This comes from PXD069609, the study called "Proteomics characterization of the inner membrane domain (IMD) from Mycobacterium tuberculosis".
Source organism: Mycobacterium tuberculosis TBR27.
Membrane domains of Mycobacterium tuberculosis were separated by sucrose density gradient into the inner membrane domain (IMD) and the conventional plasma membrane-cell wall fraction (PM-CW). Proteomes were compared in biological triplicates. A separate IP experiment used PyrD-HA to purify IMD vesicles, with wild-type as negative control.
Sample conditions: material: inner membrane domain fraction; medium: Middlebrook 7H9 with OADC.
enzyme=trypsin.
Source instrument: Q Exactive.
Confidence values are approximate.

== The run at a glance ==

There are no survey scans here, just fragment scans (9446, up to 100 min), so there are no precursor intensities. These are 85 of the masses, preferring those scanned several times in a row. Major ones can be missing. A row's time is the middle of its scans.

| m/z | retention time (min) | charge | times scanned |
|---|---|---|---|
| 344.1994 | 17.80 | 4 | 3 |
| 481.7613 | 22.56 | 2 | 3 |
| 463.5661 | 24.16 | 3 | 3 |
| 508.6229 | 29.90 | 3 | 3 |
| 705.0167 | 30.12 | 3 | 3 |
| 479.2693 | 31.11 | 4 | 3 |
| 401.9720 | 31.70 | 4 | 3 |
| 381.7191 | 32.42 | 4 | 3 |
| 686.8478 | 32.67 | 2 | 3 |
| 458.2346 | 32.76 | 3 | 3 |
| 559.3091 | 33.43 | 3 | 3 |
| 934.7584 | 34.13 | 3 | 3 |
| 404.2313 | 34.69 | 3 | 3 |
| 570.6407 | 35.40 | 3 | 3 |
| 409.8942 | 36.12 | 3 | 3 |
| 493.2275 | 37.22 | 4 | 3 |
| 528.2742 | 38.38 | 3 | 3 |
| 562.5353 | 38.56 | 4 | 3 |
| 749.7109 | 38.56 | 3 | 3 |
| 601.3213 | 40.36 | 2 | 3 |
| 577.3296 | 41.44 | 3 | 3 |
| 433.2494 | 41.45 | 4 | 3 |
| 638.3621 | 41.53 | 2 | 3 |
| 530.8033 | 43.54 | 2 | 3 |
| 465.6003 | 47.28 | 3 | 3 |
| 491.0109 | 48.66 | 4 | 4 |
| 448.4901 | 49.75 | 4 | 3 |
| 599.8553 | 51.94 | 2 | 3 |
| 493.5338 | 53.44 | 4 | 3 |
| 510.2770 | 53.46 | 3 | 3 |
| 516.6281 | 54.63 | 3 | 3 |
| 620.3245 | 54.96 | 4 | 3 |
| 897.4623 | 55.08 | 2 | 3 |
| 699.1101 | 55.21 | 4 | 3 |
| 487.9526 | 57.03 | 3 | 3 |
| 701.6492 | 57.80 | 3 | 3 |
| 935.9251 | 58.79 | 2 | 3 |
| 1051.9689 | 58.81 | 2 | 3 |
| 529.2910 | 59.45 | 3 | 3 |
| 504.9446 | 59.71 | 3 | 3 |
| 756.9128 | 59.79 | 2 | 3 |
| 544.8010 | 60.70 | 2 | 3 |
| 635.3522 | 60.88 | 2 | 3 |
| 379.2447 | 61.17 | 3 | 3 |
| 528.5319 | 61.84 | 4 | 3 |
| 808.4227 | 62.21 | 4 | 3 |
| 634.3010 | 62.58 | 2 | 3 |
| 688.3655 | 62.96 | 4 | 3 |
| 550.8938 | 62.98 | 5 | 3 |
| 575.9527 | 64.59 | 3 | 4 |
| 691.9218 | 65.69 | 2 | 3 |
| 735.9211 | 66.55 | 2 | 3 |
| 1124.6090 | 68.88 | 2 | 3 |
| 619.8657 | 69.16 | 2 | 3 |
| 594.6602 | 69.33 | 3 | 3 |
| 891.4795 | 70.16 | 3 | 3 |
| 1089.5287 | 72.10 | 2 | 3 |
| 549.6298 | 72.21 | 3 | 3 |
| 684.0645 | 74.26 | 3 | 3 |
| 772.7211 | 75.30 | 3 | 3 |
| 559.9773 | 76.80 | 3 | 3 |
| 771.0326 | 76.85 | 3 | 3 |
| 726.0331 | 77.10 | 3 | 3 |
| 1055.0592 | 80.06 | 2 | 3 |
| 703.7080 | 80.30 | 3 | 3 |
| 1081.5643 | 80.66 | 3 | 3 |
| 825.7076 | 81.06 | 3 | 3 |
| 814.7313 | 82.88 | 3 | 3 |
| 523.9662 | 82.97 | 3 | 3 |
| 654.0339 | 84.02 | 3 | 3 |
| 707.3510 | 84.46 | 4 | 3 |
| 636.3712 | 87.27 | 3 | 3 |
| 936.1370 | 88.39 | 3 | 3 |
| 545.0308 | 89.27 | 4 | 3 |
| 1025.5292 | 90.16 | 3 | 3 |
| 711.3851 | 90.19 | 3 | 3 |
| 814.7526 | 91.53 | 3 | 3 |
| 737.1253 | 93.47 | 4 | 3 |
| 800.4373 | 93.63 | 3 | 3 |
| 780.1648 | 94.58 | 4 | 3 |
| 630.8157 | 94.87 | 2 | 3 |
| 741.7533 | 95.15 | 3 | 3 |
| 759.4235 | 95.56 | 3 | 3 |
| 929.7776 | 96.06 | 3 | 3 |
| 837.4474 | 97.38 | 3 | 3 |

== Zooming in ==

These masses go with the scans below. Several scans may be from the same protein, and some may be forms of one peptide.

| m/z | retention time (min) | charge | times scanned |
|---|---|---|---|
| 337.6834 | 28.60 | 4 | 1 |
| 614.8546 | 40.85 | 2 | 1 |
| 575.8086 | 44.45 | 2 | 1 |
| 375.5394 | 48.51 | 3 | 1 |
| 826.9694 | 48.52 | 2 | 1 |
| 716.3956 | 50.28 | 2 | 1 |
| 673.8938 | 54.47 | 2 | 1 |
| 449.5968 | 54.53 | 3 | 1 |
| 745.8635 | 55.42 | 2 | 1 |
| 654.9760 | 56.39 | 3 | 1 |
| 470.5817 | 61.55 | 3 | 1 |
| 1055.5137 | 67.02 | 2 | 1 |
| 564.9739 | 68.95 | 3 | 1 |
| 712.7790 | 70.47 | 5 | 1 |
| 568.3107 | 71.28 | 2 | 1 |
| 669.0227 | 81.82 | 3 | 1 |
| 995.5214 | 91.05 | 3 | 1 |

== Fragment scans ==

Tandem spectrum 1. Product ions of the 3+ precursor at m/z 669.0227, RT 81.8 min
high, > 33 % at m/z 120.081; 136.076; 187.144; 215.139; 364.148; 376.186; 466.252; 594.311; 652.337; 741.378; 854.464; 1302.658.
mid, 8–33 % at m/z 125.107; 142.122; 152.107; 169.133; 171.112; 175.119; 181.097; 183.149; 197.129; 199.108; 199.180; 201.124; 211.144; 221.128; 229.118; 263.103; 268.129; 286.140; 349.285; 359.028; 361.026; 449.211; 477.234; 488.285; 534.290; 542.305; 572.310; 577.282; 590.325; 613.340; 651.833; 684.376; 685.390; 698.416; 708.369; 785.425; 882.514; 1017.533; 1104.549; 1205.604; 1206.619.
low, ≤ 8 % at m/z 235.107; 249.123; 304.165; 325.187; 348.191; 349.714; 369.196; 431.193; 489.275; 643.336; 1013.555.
Fragment annotation: [(175.119, "y1 +R"), (369.196, "y3 +GH"), (466.252, "y4 +P"), (594.311, "y5 +Q"), (741.378, "y6 +F"), (854.464, "y7 +L"), (1017.533, "y8 +Y"), (1104.549, "y9 +S"), (1205.604, "y10 +T"), (1302.658, "y11 +P"), (651.833, "y11++"), (708.369, "y12++ +L"), (215.139, "b2 +LT"), (477.234, "b4 +FD"), (577.282, "y5-NH3"), (197.129, "b2-H2O"), (572.310, "b5-H2O"), (685.390, "b6-H2O"), (187.144, "a2"), (171.112, "internal PT-CO"), (181.097, "internal PT-H2O"), (183.149, "internal LP-CO"), (199.108, "internal PT"), (201.124, "internal DL-CO"), (211.144, "internal LP"), (221.128, "internal TF-CO"), (229.118, "internal DL"), (235.107, "internal FD-CO"), (249.123, "internal TF"), (263.103, "internal FD"), (268.129, "internal PTS-H2O"), (286.140, "internal PTS"), (364.148, "internal TFD"), (376.186, "internal FDL"), (489.275, "internal FDLL"), (120.081, "imm. F"), (136.076, "imm. Y"), (652.337, "y11++ isotope"), (1206.619, "y10 isotope")]
Best candidate: LTFDLLPTSYLFQPGHR - 99%
Source protein: Putative serine esterase Rv1835c (Rv1835c, P9WIQ9)

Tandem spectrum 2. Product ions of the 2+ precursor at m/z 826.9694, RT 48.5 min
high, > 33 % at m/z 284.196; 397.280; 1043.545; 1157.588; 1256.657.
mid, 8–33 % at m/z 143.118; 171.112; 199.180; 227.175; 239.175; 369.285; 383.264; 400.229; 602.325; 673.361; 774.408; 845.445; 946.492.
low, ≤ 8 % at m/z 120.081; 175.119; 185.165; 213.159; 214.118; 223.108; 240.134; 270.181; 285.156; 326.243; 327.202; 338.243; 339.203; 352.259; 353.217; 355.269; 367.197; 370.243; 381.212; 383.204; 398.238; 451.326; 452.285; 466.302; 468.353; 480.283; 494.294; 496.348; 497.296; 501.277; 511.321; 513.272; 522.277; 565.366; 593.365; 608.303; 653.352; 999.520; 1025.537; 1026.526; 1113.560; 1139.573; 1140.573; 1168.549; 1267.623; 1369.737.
Fragment annotation: [(175.119, "y1 +R"), (400.229, "y4 +PAG"), (501.277, "y5 +T"), (602.325, "y6 +T"), (673.361, "y7 +A"), (774.408, "y8 +T"), (845.445, "y9 +A"), (946.492, "y10 +T"), (1043.545, "y11 +P"), (522.277, "y11++"), (1157.588, "y12 +N"), (1256.657, "y13 +V"), (1369.737, "y14 +I"), (171.112, "b2 +AV"), (284.196, "b3 +L"), (397.280, "b4 +I"), (496.348, "b5 +V"), (383.204, "y4-NH3"), (1025.537, "y11-H2O"), (1026.526, "y11-NH3"), (513.272, "y11-H2O++"), (1139.573, "y12-H2O"), (593.365, "b6-NH3"), (143.118, "a2"), (369.285, "a4"), (468.353, "a5"), (185.165, "internal VL-CO"), (199.180, "internal LI-CO"), (213.159, "internal VL"), (214.118, "internal VN"), (227.175, "internal LI"), (326.243, "internal VLI"), (327.202, "internal IVN"), (1140.573, "y12-H2O isotope")]
Best candidate: AVLIVNPTATATTPAGR - 99%
Source protein: Diacylglycerol kinase (dagK_2, A0A045JTJ2)

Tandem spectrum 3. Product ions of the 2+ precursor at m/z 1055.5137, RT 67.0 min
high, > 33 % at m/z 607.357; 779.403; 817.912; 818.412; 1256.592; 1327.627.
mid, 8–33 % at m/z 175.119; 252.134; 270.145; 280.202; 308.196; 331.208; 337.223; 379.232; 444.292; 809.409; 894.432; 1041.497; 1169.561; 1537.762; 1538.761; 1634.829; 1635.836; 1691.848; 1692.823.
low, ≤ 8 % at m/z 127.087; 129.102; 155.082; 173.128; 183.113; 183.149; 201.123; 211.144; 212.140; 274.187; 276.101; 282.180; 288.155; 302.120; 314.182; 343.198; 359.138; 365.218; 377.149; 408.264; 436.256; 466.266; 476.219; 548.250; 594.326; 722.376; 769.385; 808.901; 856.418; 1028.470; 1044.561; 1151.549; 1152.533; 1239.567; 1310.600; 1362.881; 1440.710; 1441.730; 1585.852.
Fragment annotation: [(175.119, "y1 +R"), (274.187, "y2 +V"), (331.208, "y3 +G"), (444.292, "y4 +L"), (607.357, "y5 +Y"), (722.376, "y6 +D"), (779.403, "y7 +G"), (894.432, "y8 +D"), (1041.497, "y9 +F"), (1169.561, "y10 +Q"), (1256.592, "y11 +S"), (1327.627, "y12 +A"), (1440.710, "y13 +I"), (1537.762, "y14 +P"), (769.385, "y14++"), (1634.829, "y15 +P"), (817.912, "y15++"), (1691.848, "y16 +G"), (201.123, "b2 +VT"), (288.155, "b3 +S"), (476.219, "b5 +MG"), (314.182, "y3-NH3"), (1151.549, "y10-H2O"), (1152.533, "y10-NH3"), (1239.567, "y11-NH3"), (1310.600, "y12-NH3"), (808.901, "y15-H2O++"), (183.113, "b2-H2O"), (270.145, "b3-H2O"), (173.128, "a2"), (127.087, "internal GP-CO"), (155.082, "internal GP"), (183.149, "internal PI-CO"), (211.144, "internal PI"), (252.134, "internal GPP"), (276.101, "internal SMG"), (282.180, "internal PIA"), (308.196, "internal PPI"), (365.218, "internal GPPI"), (377.149, "internal TSMG"), (379.232, "internal PPIA"), (466.266, "internal PPIAS"), (594.326, "internal PPIASQ"), (818.412, "y15++ isotope"), (1538.761, "y14 isotope"), (1635.836, "y15 isotope")]
Best candidate: VTSMGPPIASQFDGDYLGVR - 99%
Source protein: Diacylglycerol kinase (dagK_2, A0A045JTJ2)

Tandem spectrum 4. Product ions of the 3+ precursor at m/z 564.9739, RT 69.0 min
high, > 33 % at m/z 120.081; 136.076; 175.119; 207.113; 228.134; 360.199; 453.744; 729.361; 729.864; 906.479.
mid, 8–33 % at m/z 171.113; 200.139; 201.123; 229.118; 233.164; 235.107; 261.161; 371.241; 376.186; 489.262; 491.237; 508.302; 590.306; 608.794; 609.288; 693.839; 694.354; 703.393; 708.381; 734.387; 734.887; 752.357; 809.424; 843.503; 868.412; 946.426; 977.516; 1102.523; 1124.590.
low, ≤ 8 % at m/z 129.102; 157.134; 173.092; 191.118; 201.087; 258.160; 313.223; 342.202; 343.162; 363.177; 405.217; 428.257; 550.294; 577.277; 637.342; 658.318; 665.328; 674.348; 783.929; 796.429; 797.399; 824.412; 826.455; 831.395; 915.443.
Fragment annotation: [(175.119, "y1 +R"), (371.241, "y3 +PV"), (508.302, "y4 +H"), (637.342, "y5 +E"), (708.381, "y6 +A"), (809.424, "y7 +T"), (405.217, "y7++"), (906.479, "y8 +P"), (453.744, "y8++"), (977.516, "y9 +A"), (489.262, "y9++"), (1124.590, "y10 +F"), (228.134, "b3 +GGI"), (200.139, "a3"), (342.202, "internal ILD"), (376.186, "internal DIF"), (120.081, "imm. F")]
Best candidate: GGILDIFAPTAEHPVR - 99%
Source protein: Transcription-repair-coupling factor (mfd, P9WMQ5)

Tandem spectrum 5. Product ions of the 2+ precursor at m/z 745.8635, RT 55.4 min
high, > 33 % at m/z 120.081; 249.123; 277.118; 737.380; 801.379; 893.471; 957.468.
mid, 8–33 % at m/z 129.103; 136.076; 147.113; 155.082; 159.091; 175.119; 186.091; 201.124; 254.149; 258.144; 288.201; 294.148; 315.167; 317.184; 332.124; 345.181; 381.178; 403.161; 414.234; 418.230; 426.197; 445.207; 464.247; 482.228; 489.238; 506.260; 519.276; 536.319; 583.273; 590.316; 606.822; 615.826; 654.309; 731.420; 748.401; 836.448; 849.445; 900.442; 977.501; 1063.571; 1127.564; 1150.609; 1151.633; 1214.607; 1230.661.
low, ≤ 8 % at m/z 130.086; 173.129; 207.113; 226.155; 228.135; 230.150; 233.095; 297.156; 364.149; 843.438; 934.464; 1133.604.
Fragment annotation: [(147.113, "y1 +K"), (294.148, "y2 +M[+15.9949]"), (381.178, "y3 +S"), (482.228, "y4 +T"), (583.273, "y5 +T"), (654.309, "y6 +A"), (801.379, "y7 +F"), (900.442, "y8 +V"), (957.468, "y9 +G"), (1127.564, "y11 +GL"), (1214.607, "y12 +S"), (277.118, "b2 +FE"), (364.149, "b3 +S"), (129.103, "y1-H2O"), (130.086, "y1-NH3"), (230.150, "y2-CH4SO"), (317.184, "y3-CH4SO"), (418.230, "y4-CH4SO"), (519.276, "y5-CH4SO"), (590.316, "y6-CH4SO"), (737.380, "y7-CH4SO"), (836.448, "y8-CH4SO"), (893.471, "y9-CH4SO"), (1063.571, "y11-CH4SO"), (1150.609, "y12-CH4SO"), (403.161, "b4-H2O"), (249.123, "a2"), (228.135, "internal GLG"), (258.144, "internal SGL"), (315.167, "internal SGLG"), (120.081, "imm. F")]
Best candidate: FESGLGVFATTSM[+15.9949]K - 99%
Source protein: Diacylglycerol kinase (dagK_2, A0A045JTJ2)

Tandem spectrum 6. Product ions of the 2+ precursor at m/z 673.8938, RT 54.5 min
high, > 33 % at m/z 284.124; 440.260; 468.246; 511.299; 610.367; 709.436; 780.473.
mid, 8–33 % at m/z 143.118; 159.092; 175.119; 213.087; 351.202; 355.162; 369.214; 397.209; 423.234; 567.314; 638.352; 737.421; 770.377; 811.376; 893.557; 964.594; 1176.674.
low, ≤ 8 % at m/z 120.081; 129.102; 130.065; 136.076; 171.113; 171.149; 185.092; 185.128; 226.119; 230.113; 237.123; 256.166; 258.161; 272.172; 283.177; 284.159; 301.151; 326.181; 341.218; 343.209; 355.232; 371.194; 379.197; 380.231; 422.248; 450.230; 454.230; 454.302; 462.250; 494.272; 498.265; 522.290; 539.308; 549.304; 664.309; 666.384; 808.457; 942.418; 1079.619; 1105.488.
Fragment annotation: [(175.119, "y1 +R"), (343.209, "y3 +PA"), (440.260, "y4 +P"), (511.299, "y5 +A"), (610.367, "y6 +V"), (709.436, "y7 +V"), (780.473, "y8 +A"), (893.557, "y9 +L"), (964.594, "y10 +A"), (1079.619, "y11 +D"), (1176.674, "y12 +P"), (171.113, "b2 +AV"), (454.230, "b5 +PDA"), (567.314, "b6 +L"), (638.352, "b7 +A"), (737.421, "b8 +V"), (326.181, "y3-NH3"), (422.248, "y4-H2O"), (423.234, "y4-NH3"), (494.272, "y5-NH3"), (549.304, "b6-H2O"), (143.118, "a2"), (185.092, "internal PD-CO"), (185.128, "internal AL"), (213.087, "internal PD"), (256.166, "internal ALA"), (284.124, "internal PDA"), (341.218, "internal AVVA"), (355.232, "internal ALAV"), (371.194, "internal DALA"), (397.209, "internal PDAL"), (468.246, "internal PDALA")]
Best candidate: AVPDALAVVAPPAR - 99%
Source protein: Diacylglycerol kinase (dagK_2, A0A045JTJ2)

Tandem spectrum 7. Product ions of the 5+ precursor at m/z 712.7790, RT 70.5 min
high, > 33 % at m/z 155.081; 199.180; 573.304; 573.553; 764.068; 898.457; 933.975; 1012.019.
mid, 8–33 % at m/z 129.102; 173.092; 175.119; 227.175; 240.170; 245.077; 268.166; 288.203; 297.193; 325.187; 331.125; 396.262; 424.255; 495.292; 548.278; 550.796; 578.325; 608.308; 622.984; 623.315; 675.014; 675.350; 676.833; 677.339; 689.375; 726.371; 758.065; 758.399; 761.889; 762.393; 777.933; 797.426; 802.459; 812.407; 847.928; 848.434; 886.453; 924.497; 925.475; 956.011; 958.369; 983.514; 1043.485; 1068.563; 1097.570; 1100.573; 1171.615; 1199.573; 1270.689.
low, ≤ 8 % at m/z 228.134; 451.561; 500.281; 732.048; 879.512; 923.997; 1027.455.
Fragment annotation: [(175.119, "y1 +R"), (548.278, "y6"), (608.308, "y12++"), (676.833, "y13++ +H"), (451.561, "y13+++"), (726.371, "y14++ +V"), (761.889, "y15++ +A"), (812.407, "y16++ +T"), (847.928, "y17++ +A"), (898.457, "y18++ +T"), (933.975, "y19++ +A"), (622.984, "y19+++"), (983.514, "y20++ +V"), (1012.019, "y21++ +G"), (675.014, "y21+++"), (1068.563, "y22++ +I"), (764.068, "y24+++ +PG"), (886.453, "b8"), (1100.573, "b10 +IT"), (550.796, "b10++"), (1171.615, "b11 +A"), (1270.689, "b12 +V"), (424.255, "b4-H2O"), (155.081, "internal PG"), (173.092, "internal AT"), (228.134, "internal GIG"), (245.077, "internal DE"), (268.166, "internal AVP"), (325.187, "internal AVPG"), (495.292, "internal PGIGVA"), (623.315, "y19+++ isotope"), (675.350, "y21+++ isotope"), (677.339, "y13++ isotope"), (762.393, "y15++ isotope"), (848.434, "y17++ isotope")]
Best candidate: LKEATVDEITAVPGIGVATATAVHDALRPDSSGAAR - 99%
Source protein: UvrABC system protein C (uvrC, P9WFC5)

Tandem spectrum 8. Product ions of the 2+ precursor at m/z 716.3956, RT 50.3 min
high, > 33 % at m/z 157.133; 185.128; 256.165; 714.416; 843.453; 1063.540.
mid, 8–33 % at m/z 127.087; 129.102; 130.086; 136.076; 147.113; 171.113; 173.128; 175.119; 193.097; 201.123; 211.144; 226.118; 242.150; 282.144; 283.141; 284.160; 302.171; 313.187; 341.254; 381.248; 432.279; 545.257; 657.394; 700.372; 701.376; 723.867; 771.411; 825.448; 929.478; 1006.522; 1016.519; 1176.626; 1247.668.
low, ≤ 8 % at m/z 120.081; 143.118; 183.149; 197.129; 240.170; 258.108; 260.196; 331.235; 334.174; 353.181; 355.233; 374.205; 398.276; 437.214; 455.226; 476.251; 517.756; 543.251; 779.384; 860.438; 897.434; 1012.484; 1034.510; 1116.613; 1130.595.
Fragment annotation: [(147.113, "y1 +K"), (260.196, "y2 +L"), (331.235, "y3 +A"), (432.279, "y4 +T"), (657.394, "y6 +PQ"), (714.416, "y7 +G"), (843.453, "y8 +E"), (1006.522, "y9 +Y"), (1063.540, "y10 +G"), (1176.626, "y11 +L"), (1247.668, "y12 +A"), (185.128, "b2 +LA"), (256.165, "b3 +A"), (129.102, "y1-H2O"), (130.086, "y1-NH3"), (825.448, "y8-H2O"), (700.372, "b7-H2O"), (157.133, "a2"), (143.118, "internal LG-CO"), (171.113, "internal LG"), (226.118, "internal PQ"), (242.150, "internal ALG"), (283.141, "internal GPQ"), (313.187, "internal AALG"), (334.174, "internal LGY"), (136.076, "imm. Y")]
Best candidate: LAALGYEGPQTALK - 99%
Source protein: Bifunctional glutamine synthetase adenylyltransferase/adenylyl-removing enzyme (glnE, P9WN27)

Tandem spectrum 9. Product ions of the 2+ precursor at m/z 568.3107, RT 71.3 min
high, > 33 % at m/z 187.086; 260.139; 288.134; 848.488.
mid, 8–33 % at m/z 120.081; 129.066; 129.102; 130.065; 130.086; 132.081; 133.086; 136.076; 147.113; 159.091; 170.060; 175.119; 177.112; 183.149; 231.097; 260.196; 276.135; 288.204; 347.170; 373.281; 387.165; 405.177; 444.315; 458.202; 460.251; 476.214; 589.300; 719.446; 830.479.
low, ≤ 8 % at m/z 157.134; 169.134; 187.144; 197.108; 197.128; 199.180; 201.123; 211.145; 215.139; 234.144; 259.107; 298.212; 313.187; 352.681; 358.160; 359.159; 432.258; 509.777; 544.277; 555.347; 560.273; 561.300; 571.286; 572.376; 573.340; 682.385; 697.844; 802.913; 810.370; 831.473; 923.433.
Fragment annotation: [(147.113, "y1 +K"), (260.196, "y2 +L"), (373.281, "y3 +L"), (444.315, "y4 +A"), (572.376, "y5 +Q"), (719.446, "y6 +F"), (848.488, "y7 +E"), (288.134, "b2 +TW"), (129.102, "y1-H2O"), (130.086, "y1-NH3"), (555.347, "y5-NH3"), (830.479, "y7-H2O"), (260.139, "a2"), (276.135, "internal FQ"), (298.212, "internal ALL"), (313.187, "internal QAL"), (347.170, "internal FQA"), (387.165, "internal EFQ-H2O"), (405.177, "internal EFQ"), (460.251, "internal FQAL"), (476.214, "internal EFQA"), (120.081, "imm. F"), (159.091, "imm. W"), (831.473, "y7-H2O isotope")]
Best candidate: TWEFQALLK - 99%
Source protein: Bifunctional glutamine synthetase adenylyltransferase/adenylyl-removing enzyme (glnE, P9WN27)

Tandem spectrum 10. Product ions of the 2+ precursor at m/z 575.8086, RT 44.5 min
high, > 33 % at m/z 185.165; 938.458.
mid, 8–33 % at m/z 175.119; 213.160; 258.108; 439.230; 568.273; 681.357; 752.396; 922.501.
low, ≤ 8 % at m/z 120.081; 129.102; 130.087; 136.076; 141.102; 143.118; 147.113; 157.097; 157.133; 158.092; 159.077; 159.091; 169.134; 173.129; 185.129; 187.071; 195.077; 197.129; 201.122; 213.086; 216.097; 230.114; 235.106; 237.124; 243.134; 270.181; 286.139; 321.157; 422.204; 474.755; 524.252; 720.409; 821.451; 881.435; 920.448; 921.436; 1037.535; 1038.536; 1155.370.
Fragment annotation: [(175.119, "y1 +R"), (439.230, "y3 +TY"), (568.273, "y4 +E"), (681.357, "y5 +L"), (752.396, "y6 +A"), (881.435, "y7 +E"), (938.458, "y8 +G"), (1037.535, "y9 +V"), (213.160, "b2 +LV"), (270.181, "b3 +G"), (158.092, "y1-NH3"), (321.157, "y2-NH3"), (422.204, "y3-NH3"), (920.448, "y8-H2O"), (921.436, "y8-NH3"), (185.165, "a2"), (129.102, "internal VG-CO"), (157.097, "internal VG"), (157.133, "internal AL-CO"), (159.077, "internal GE-CO"), (185.129, "internal AL"), (187.071, "internal GE"), (243.134, "internal LE"), (258.108, "internal GEA"), (286.139, "internal VGE"), (136.076, "imm. Y"), (1038.536, "y9 isotope")]
Best candidate: LVGEALETYR - 99%
Source protein: Transcription-repair-coupling factor (mfd, P9WMQ5)

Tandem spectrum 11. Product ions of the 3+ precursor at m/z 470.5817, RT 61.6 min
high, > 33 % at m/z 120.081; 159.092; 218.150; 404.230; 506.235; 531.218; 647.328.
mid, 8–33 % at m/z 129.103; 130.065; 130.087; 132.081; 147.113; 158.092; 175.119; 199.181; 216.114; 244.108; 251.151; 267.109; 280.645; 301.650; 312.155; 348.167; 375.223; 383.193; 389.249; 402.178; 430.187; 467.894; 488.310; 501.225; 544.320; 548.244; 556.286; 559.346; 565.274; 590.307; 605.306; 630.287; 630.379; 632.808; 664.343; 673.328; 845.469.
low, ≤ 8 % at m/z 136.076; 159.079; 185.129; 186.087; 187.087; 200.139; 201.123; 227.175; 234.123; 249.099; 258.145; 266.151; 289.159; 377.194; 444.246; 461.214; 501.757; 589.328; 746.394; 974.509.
Fragment annotation: [(147.113, "y1 +K"), (218.150, "y2 +A"), (404.230, "y3 +W"), (590.307, "y4 +W"), (647.328, "y5 +G"), (746.394, "y6 +V"), (845.469, "y7 +V"), (974.509, "y8 +E"), (556.286, "y9++ +H"), (186.087, "b2 +NA"), (565.274, "b5 +LHE"), (664.343, "b6 +V"), (129.103, "y1-H2O"), (130.087, "y1-NH3"), (200.139, "y2-H2O"), (201.123, "y2-NH3"), (548.244, "b5-NH3"), (158.092, "a2"), (185.129, "internal AL"), (216.114, "internal GW-CO"), (244.108, "internal GW"), (249.099, "internal HE-H2O"), (251.151, "internal LH"), (267.109, "internal HE"), (430.187, "internal GWW"), (501.225, "internal GWWA"), (159.092, "imm. W")]
Best candidate: NALHEVVGWWAK - 99%
Source protein: Putative serine esterase Rv1835c (Rv1835c, P9WIQ9)

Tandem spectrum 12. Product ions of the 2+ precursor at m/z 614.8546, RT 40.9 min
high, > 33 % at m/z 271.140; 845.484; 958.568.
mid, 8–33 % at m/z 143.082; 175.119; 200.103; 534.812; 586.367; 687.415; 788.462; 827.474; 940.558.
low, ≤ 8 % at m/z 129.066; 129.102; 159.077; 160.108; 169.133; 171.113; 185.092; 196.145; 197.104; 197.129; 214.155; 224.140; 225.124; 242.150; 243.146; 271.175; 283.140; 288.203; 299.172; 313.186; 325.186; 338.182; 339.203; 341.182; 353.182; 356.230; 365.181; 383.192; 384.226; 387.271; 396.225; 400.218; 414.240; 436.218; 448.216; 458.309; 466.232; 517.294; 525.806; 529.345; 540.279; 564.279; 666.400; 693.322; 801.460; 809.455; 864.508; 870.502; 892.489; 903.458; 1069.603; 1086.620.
Fragment annotation: [(175.119, "y1 +R"), (288.203, "y2 +L"), (387.271, "y3 +V"), (458.309, "y4 +A"), (529.345, "y5 +A"), (586.367, "y6 +G"), (687.415, "y7 +T"), (788.462, "y8 +T"), (845.484, "y9 +G"), (958.568, "y10 +L"), (1086.620, "y11 +Q"), (143.082, "b2 +AA"), (271.140, "b3 +Q"), (384.226, "b4 +L"), (271.175, "y2-NH3"), (827.474, "y9-H2O"), (414.240, "y9-H2O++"), (940.558, "y10-H2O"), (1069.603, "y11-NH3"), (534.812, "y11-H2O++"), (243.146, "a3"), (356.230, "a4"), (129.066, "internal GA"), (159.077, "internal GT"), (171.113, "internal LG"), (200.103, "internal AQ"), (214.155, "internal QL-CO"), (242.150, "internal QL"), (299.172, "internal QLG"), (313.186, "internal AQL"), (400.218, "internal QLGT")]
Best candidate: AAQLGTTGAAVLR - 99%
Source protein: Peptidase, M50 family protein (ERS027646_02961, A0A655AEW6)

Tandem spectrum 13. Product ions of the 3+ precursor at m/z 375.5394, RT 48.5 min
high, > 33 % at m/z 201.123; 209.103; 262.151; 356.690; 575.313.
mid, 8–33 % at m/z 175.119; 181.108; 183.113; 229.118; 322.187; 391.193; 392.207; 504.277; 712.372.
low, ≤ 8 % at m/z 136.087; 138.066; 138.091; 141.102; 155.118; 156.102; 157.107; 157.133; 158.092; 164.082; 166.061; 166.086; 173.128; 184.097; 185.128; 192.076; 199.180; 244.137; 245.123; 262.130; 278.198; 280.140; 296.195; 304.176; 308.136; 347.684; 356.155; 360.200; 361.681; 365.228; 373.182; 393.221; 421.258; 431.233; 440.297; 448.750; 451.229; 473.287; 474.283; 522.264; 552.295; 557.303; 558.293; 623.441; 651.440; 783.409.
Fragment annotation: [(175.119, "y1 +R"), (262.151, "y2 +S"), (391.193, "y3 +E"), (504.277, "y4 +L"), (575.313, "y5 +A"), (712.372, "y6 +H"), (356.690, "y6++"), (783.409, "y7 +A"), (392.207, "y7++"), (448.750, "y8++ +L"), (229.118, "b2 +DL"), (157.107, "y1-H2O"), (158.092, "y1-NH3"), (244.137, "y2-H2O"), (245.123, "y2-NH3"), (373.182, "y3-H2O"), (557.303, "y5-H2O"), (347.684, "y6-H2O++"), (201.123, "a2"), (157.133, "internal LA-CO"), (181.108, "internal AH-CO"), (185.128, "internal LA"), (209.103, "internal AH"), (280.140, "internal AHA"), (322.187, "internal LAH"), (393.221, "internal LAHA"), (451.229, "internal HALE")]
Best candidate: DLLAHALESR - 99%
Source protein: Diacylglycerol kinase (dagK_2, A0A045JTJ2)

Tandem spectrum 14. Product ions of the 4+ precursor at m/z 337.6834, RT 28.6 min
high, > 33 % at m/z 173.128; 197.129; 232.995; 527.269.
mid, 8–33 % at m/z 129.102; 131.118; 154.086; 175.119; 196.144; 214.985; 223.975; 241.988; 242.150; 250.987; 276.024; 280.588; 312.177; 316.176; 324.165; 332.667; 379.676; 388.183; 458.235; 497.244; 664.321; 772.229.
Fragment annotation: [(175.119, "y1 +R"), (312.177, "y2 +H"), (527.269, "y4 +TN"), (664.321, "y5 +H"), (332.667, "y5++"), (497.244, "y8++ +TVE"), (242.150, "b2 +LQ"), (388.183, "y6-H2O++")]
Best candidate: LQLTVEHTNHR - 99%
Source protein: Diacylglycerol kinase (dagK_2, A0A045JTJ2)

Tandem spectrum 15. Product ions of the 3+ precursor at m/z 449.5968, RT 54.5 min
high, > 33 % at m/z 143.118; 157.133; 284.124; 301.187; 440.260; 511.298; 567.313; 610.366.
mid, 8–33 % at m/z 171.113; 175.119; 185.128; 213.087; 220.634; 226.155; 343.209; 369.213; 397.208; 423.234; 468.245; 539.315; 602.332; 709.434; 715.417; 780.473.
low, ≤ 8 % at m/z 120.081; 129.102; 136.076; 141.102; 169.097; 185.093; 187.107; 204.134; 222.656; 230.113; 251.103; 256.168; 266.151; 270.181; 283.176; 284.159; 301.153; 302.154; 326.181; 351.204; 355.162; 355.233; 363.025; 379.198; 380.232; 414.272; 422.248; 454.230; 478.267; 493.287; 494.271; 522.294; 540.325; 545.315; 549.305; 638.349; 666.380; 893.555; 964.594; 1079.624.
The same neutral mass as scan 6, in a different charge state and at about the same time. Shared peaks include scan 6's y4, y5, y6, y7, y8, y9, y10 and y11.
Fragment annotation: [(175.119, "y1 +R"), (343.209, "y3 +PA"), (440.260, "y4 +P"), (220.634, "y4++"), (511.298, "y5 +A"), (610.366, "y6 +V"), (709.434, "y7 +V"), (780.473, "y8 +A"), (893.555, "y9 +L"), (964.594, "y10 +A"), (1079.624, "y11 +D"), (171.113, "b2 +AV"), (454.230, "b5 +PDA"), (567.313, "b6 +L"), (638.349, "b7 +A"), (326.181, "y3-NH3"), (422.248, "y4-H2O"), (423.234, "y4-NH3"), (494.271, "y5-NH3"), (549.305, "b6-H2O"), (143.118, "a2"), (539.315, "a6"), (141.102, "internal AP-CO"), (157.133, "internal AL-CO"), (169.097, "internal AP"), (185.093, "internal PD-CO"), (185.128, "internal AL"), (213.087, "internal PD"), (256.168, "internal ALA"), (266.151, "internal APP"), (270.181, "internal AVV"), (284.124, "internal PDA"), (355.233, "internal ALAV"), (397.208, "internal PDAL"), (468.245, "internal PDALA"), (540.325, "a6 isotope")]
Best candidate: AVPDALAVVAPPAR - 99%
Source protein: Diacylglycerol kinase (dagK_2, A0A045JTJ2)

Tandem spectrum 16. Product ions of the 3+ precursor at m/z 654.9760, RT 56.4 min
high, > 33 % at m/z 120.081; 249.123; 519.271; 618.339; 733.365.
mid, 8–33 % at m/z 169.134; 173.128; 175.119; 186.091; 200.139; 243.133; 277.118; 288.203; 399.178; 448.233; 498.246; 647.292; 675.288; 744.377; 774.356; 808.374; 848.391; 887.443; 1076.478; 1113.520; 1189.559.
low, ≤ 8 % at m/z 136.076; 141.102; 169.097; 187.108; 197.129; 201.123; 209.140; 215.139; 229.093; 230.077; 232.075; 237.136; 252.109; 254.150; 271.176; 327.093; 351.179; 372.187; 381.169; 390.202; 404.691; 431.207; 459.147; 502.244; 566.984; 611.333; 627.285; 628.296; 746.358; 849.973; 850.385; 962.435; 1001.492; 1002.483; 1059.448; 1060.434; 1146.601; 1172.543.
Fragment annotation: [(175.119, "y1 +R"), (288.203, "y2 +L"), (448.233, "y3 +C[+57.0215]"), (519.271, "y4 +A"), (618.339, "y5 +V"), (733.365, "y6 +D"), (848.391, "y7 +D"), (962.435, "y8 +N"), (1076.478, "y9 +N"), (1189.559, "y10 +I"), (277.118, "b2 +FE"), (675.288, "b5 +FNH"), (774.356, "b6 +V"), (887.443, "b7 +I"), (1001.492, "b8 +N"), (271.176, "y2-NH3"), (431.207, "y3-NH3"), (502.244, "y4-NH3"), (1059.448, "y9-NH3"), (1172.543, "y10-NH3"), (249.123, "a2"), (647.292, "a5"), (746.358, "a6"), (209.140, "internal HV-CO"), (229.093, "internal NN"), (230.077, "internal ND"), (232.075, "internal AC[+57.0215]"), (237.136, "internal HV"), (252.109, "internal NH"), (351.179, "internal NHV"), (399.178, "internal FNH"), (459.147, "internal NNDD"), (498.246, "internal FNHV"), (120.081, "imm. F"), (1002.483, "b8 isotope"), (1060.434, "y9-NH3 isotope")]
Best candidate: FEFNHVINNDDVAC[+57.0215]LR - 99%
Source protein: Diacylglycerol kinase (dagK_2, A0A045JTJ2)

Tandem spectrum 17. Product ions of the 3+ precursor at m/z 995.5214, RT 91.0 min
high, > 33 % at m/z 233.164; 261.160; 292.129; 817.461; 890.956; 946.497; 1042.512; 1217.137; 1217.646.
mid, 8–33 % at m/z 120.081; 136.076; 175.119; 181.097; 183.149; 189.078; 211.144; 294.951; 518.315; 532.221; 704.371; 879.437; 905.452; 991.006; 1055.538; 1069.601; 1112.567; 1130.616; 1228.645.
Fragment annotation: [(175.119, "y1 +R"), (905.452, "y9"), (1042.512, "y10 +H"), (890.956, "y18++"), (991.006, "y20++ +SI"), (1055.538, "y21++ +E"), (1217.137, "y24++ +PLL"), (261.160, "b2 +LF"), (233.164, "a2"), (183.149, "internal PL-CO"), (211.144, "internal PL"), (292.129, "internal YQ"), (120.081, "imm. F"), (136.076, "imm. Y"), (1217.646, "y24++ isotope")]
Best candidate: LFYQPLLESIGPTGLEIAHGMTLEAAGR - 90%
Source protein: Bifunctional glutamine synthetase adenylyltransferase/adenylyl-removing enzyme (glnE, P9WN27)

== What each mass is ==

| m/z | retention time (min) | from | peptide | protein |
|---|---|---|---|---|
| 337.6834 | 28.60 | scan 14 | LQLTVEHTNHR | Diacylglycerol kinase (A0A045JTJ2) |
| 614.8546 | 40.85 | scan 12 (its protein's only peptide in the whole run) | AAQLGTTGAAVLR | Peptidase, M50 family protein (A0A655AEW6) (rests on one peptide) |
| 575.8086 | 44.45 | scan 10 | LVGEALETYR | mfd |
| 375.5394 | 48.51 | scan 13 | DLLAHALESR | Diacylglycerol kinase (A0A045JTJ2) |
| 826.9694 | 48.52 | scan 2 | AVLIVNPTATATTPAGR | Diacylglycerol kinase (A0A045JTJ2) |
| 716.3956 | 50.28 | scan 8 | LAALGYEGPQTALK | glnE |
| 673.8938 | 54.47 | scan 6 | AVPDALAVVAPPAR | Diacylglycerol kinase (A0A045JTJ2) |
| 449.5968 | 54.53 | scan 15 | AVPDALAVVAPPAR | Diacylglycerol kinase (A0A045JTJ2) |
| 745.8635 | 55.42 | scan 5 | FESGLGVFATTSM[+15.9949]K | Diacylglycerol kinase (A0A045JTJ2) |
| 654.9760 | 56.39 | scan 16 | FEFNHVINNDDVAC[+57.0215]LR | Diacylglycerol kinase (A0A045JTJ2) |
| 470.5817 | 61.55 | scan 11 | NALHEVVGWWAK | Rv1835c |
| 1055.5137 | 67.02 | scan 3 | VTSMGPPIASQFDGDYLGVR | Diacylglycerol kinase (A0A045JTJ2) |
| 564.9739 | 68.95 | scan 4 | GGILDIFAPTAEHPVR | mfd |
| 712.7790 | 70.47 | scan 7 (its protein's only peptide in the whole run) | LKEATVDEITAVPGIGVATATAVHDALRPDSSGAAR | uvrC (rests on one peptide) |
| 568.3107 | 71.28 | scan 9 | TWEFQALLK | glnE |
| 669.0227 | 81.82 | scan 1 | LTFDLLPTSYLFQPGHR | Rv1835c |
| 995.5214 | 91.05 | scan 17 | LFYQPLLESIGPTGLEIAHGMTLEAAGR | glnE |

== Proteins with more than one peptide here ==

- Scans 1 and 11: 2 peptides of Putative serine esterase Rv1835c (Rv1835c, P9WIQ9). These scans cover residues 214-225 and 570-586 of its 628 residues.
- Scans 2, 3, 5, 6, 13, 14, 15 and 16: 7 peptides of Diacylglycerol kinase (dagK_2, A0A045JTJ2). These scans cover residues 3-40, 232-245, 263-298 and 305-318 of its 321 residues.
- Scans 4 and 10: 2 peptides of Transcription-repair-coupling factor (mfd, P9WMQ5). These scans cover residues 192-207 and 1026-1035 of its 1234 residues.
- Scans 8, 9 and 17: 3 peptides of Bifunctional glutamine synthetase adenylyltransferase/adenylyl-removing enzyme (glnE, P9WN27). These scans cover residues 292-300, 482-509 and 511-524 of its 994 residues.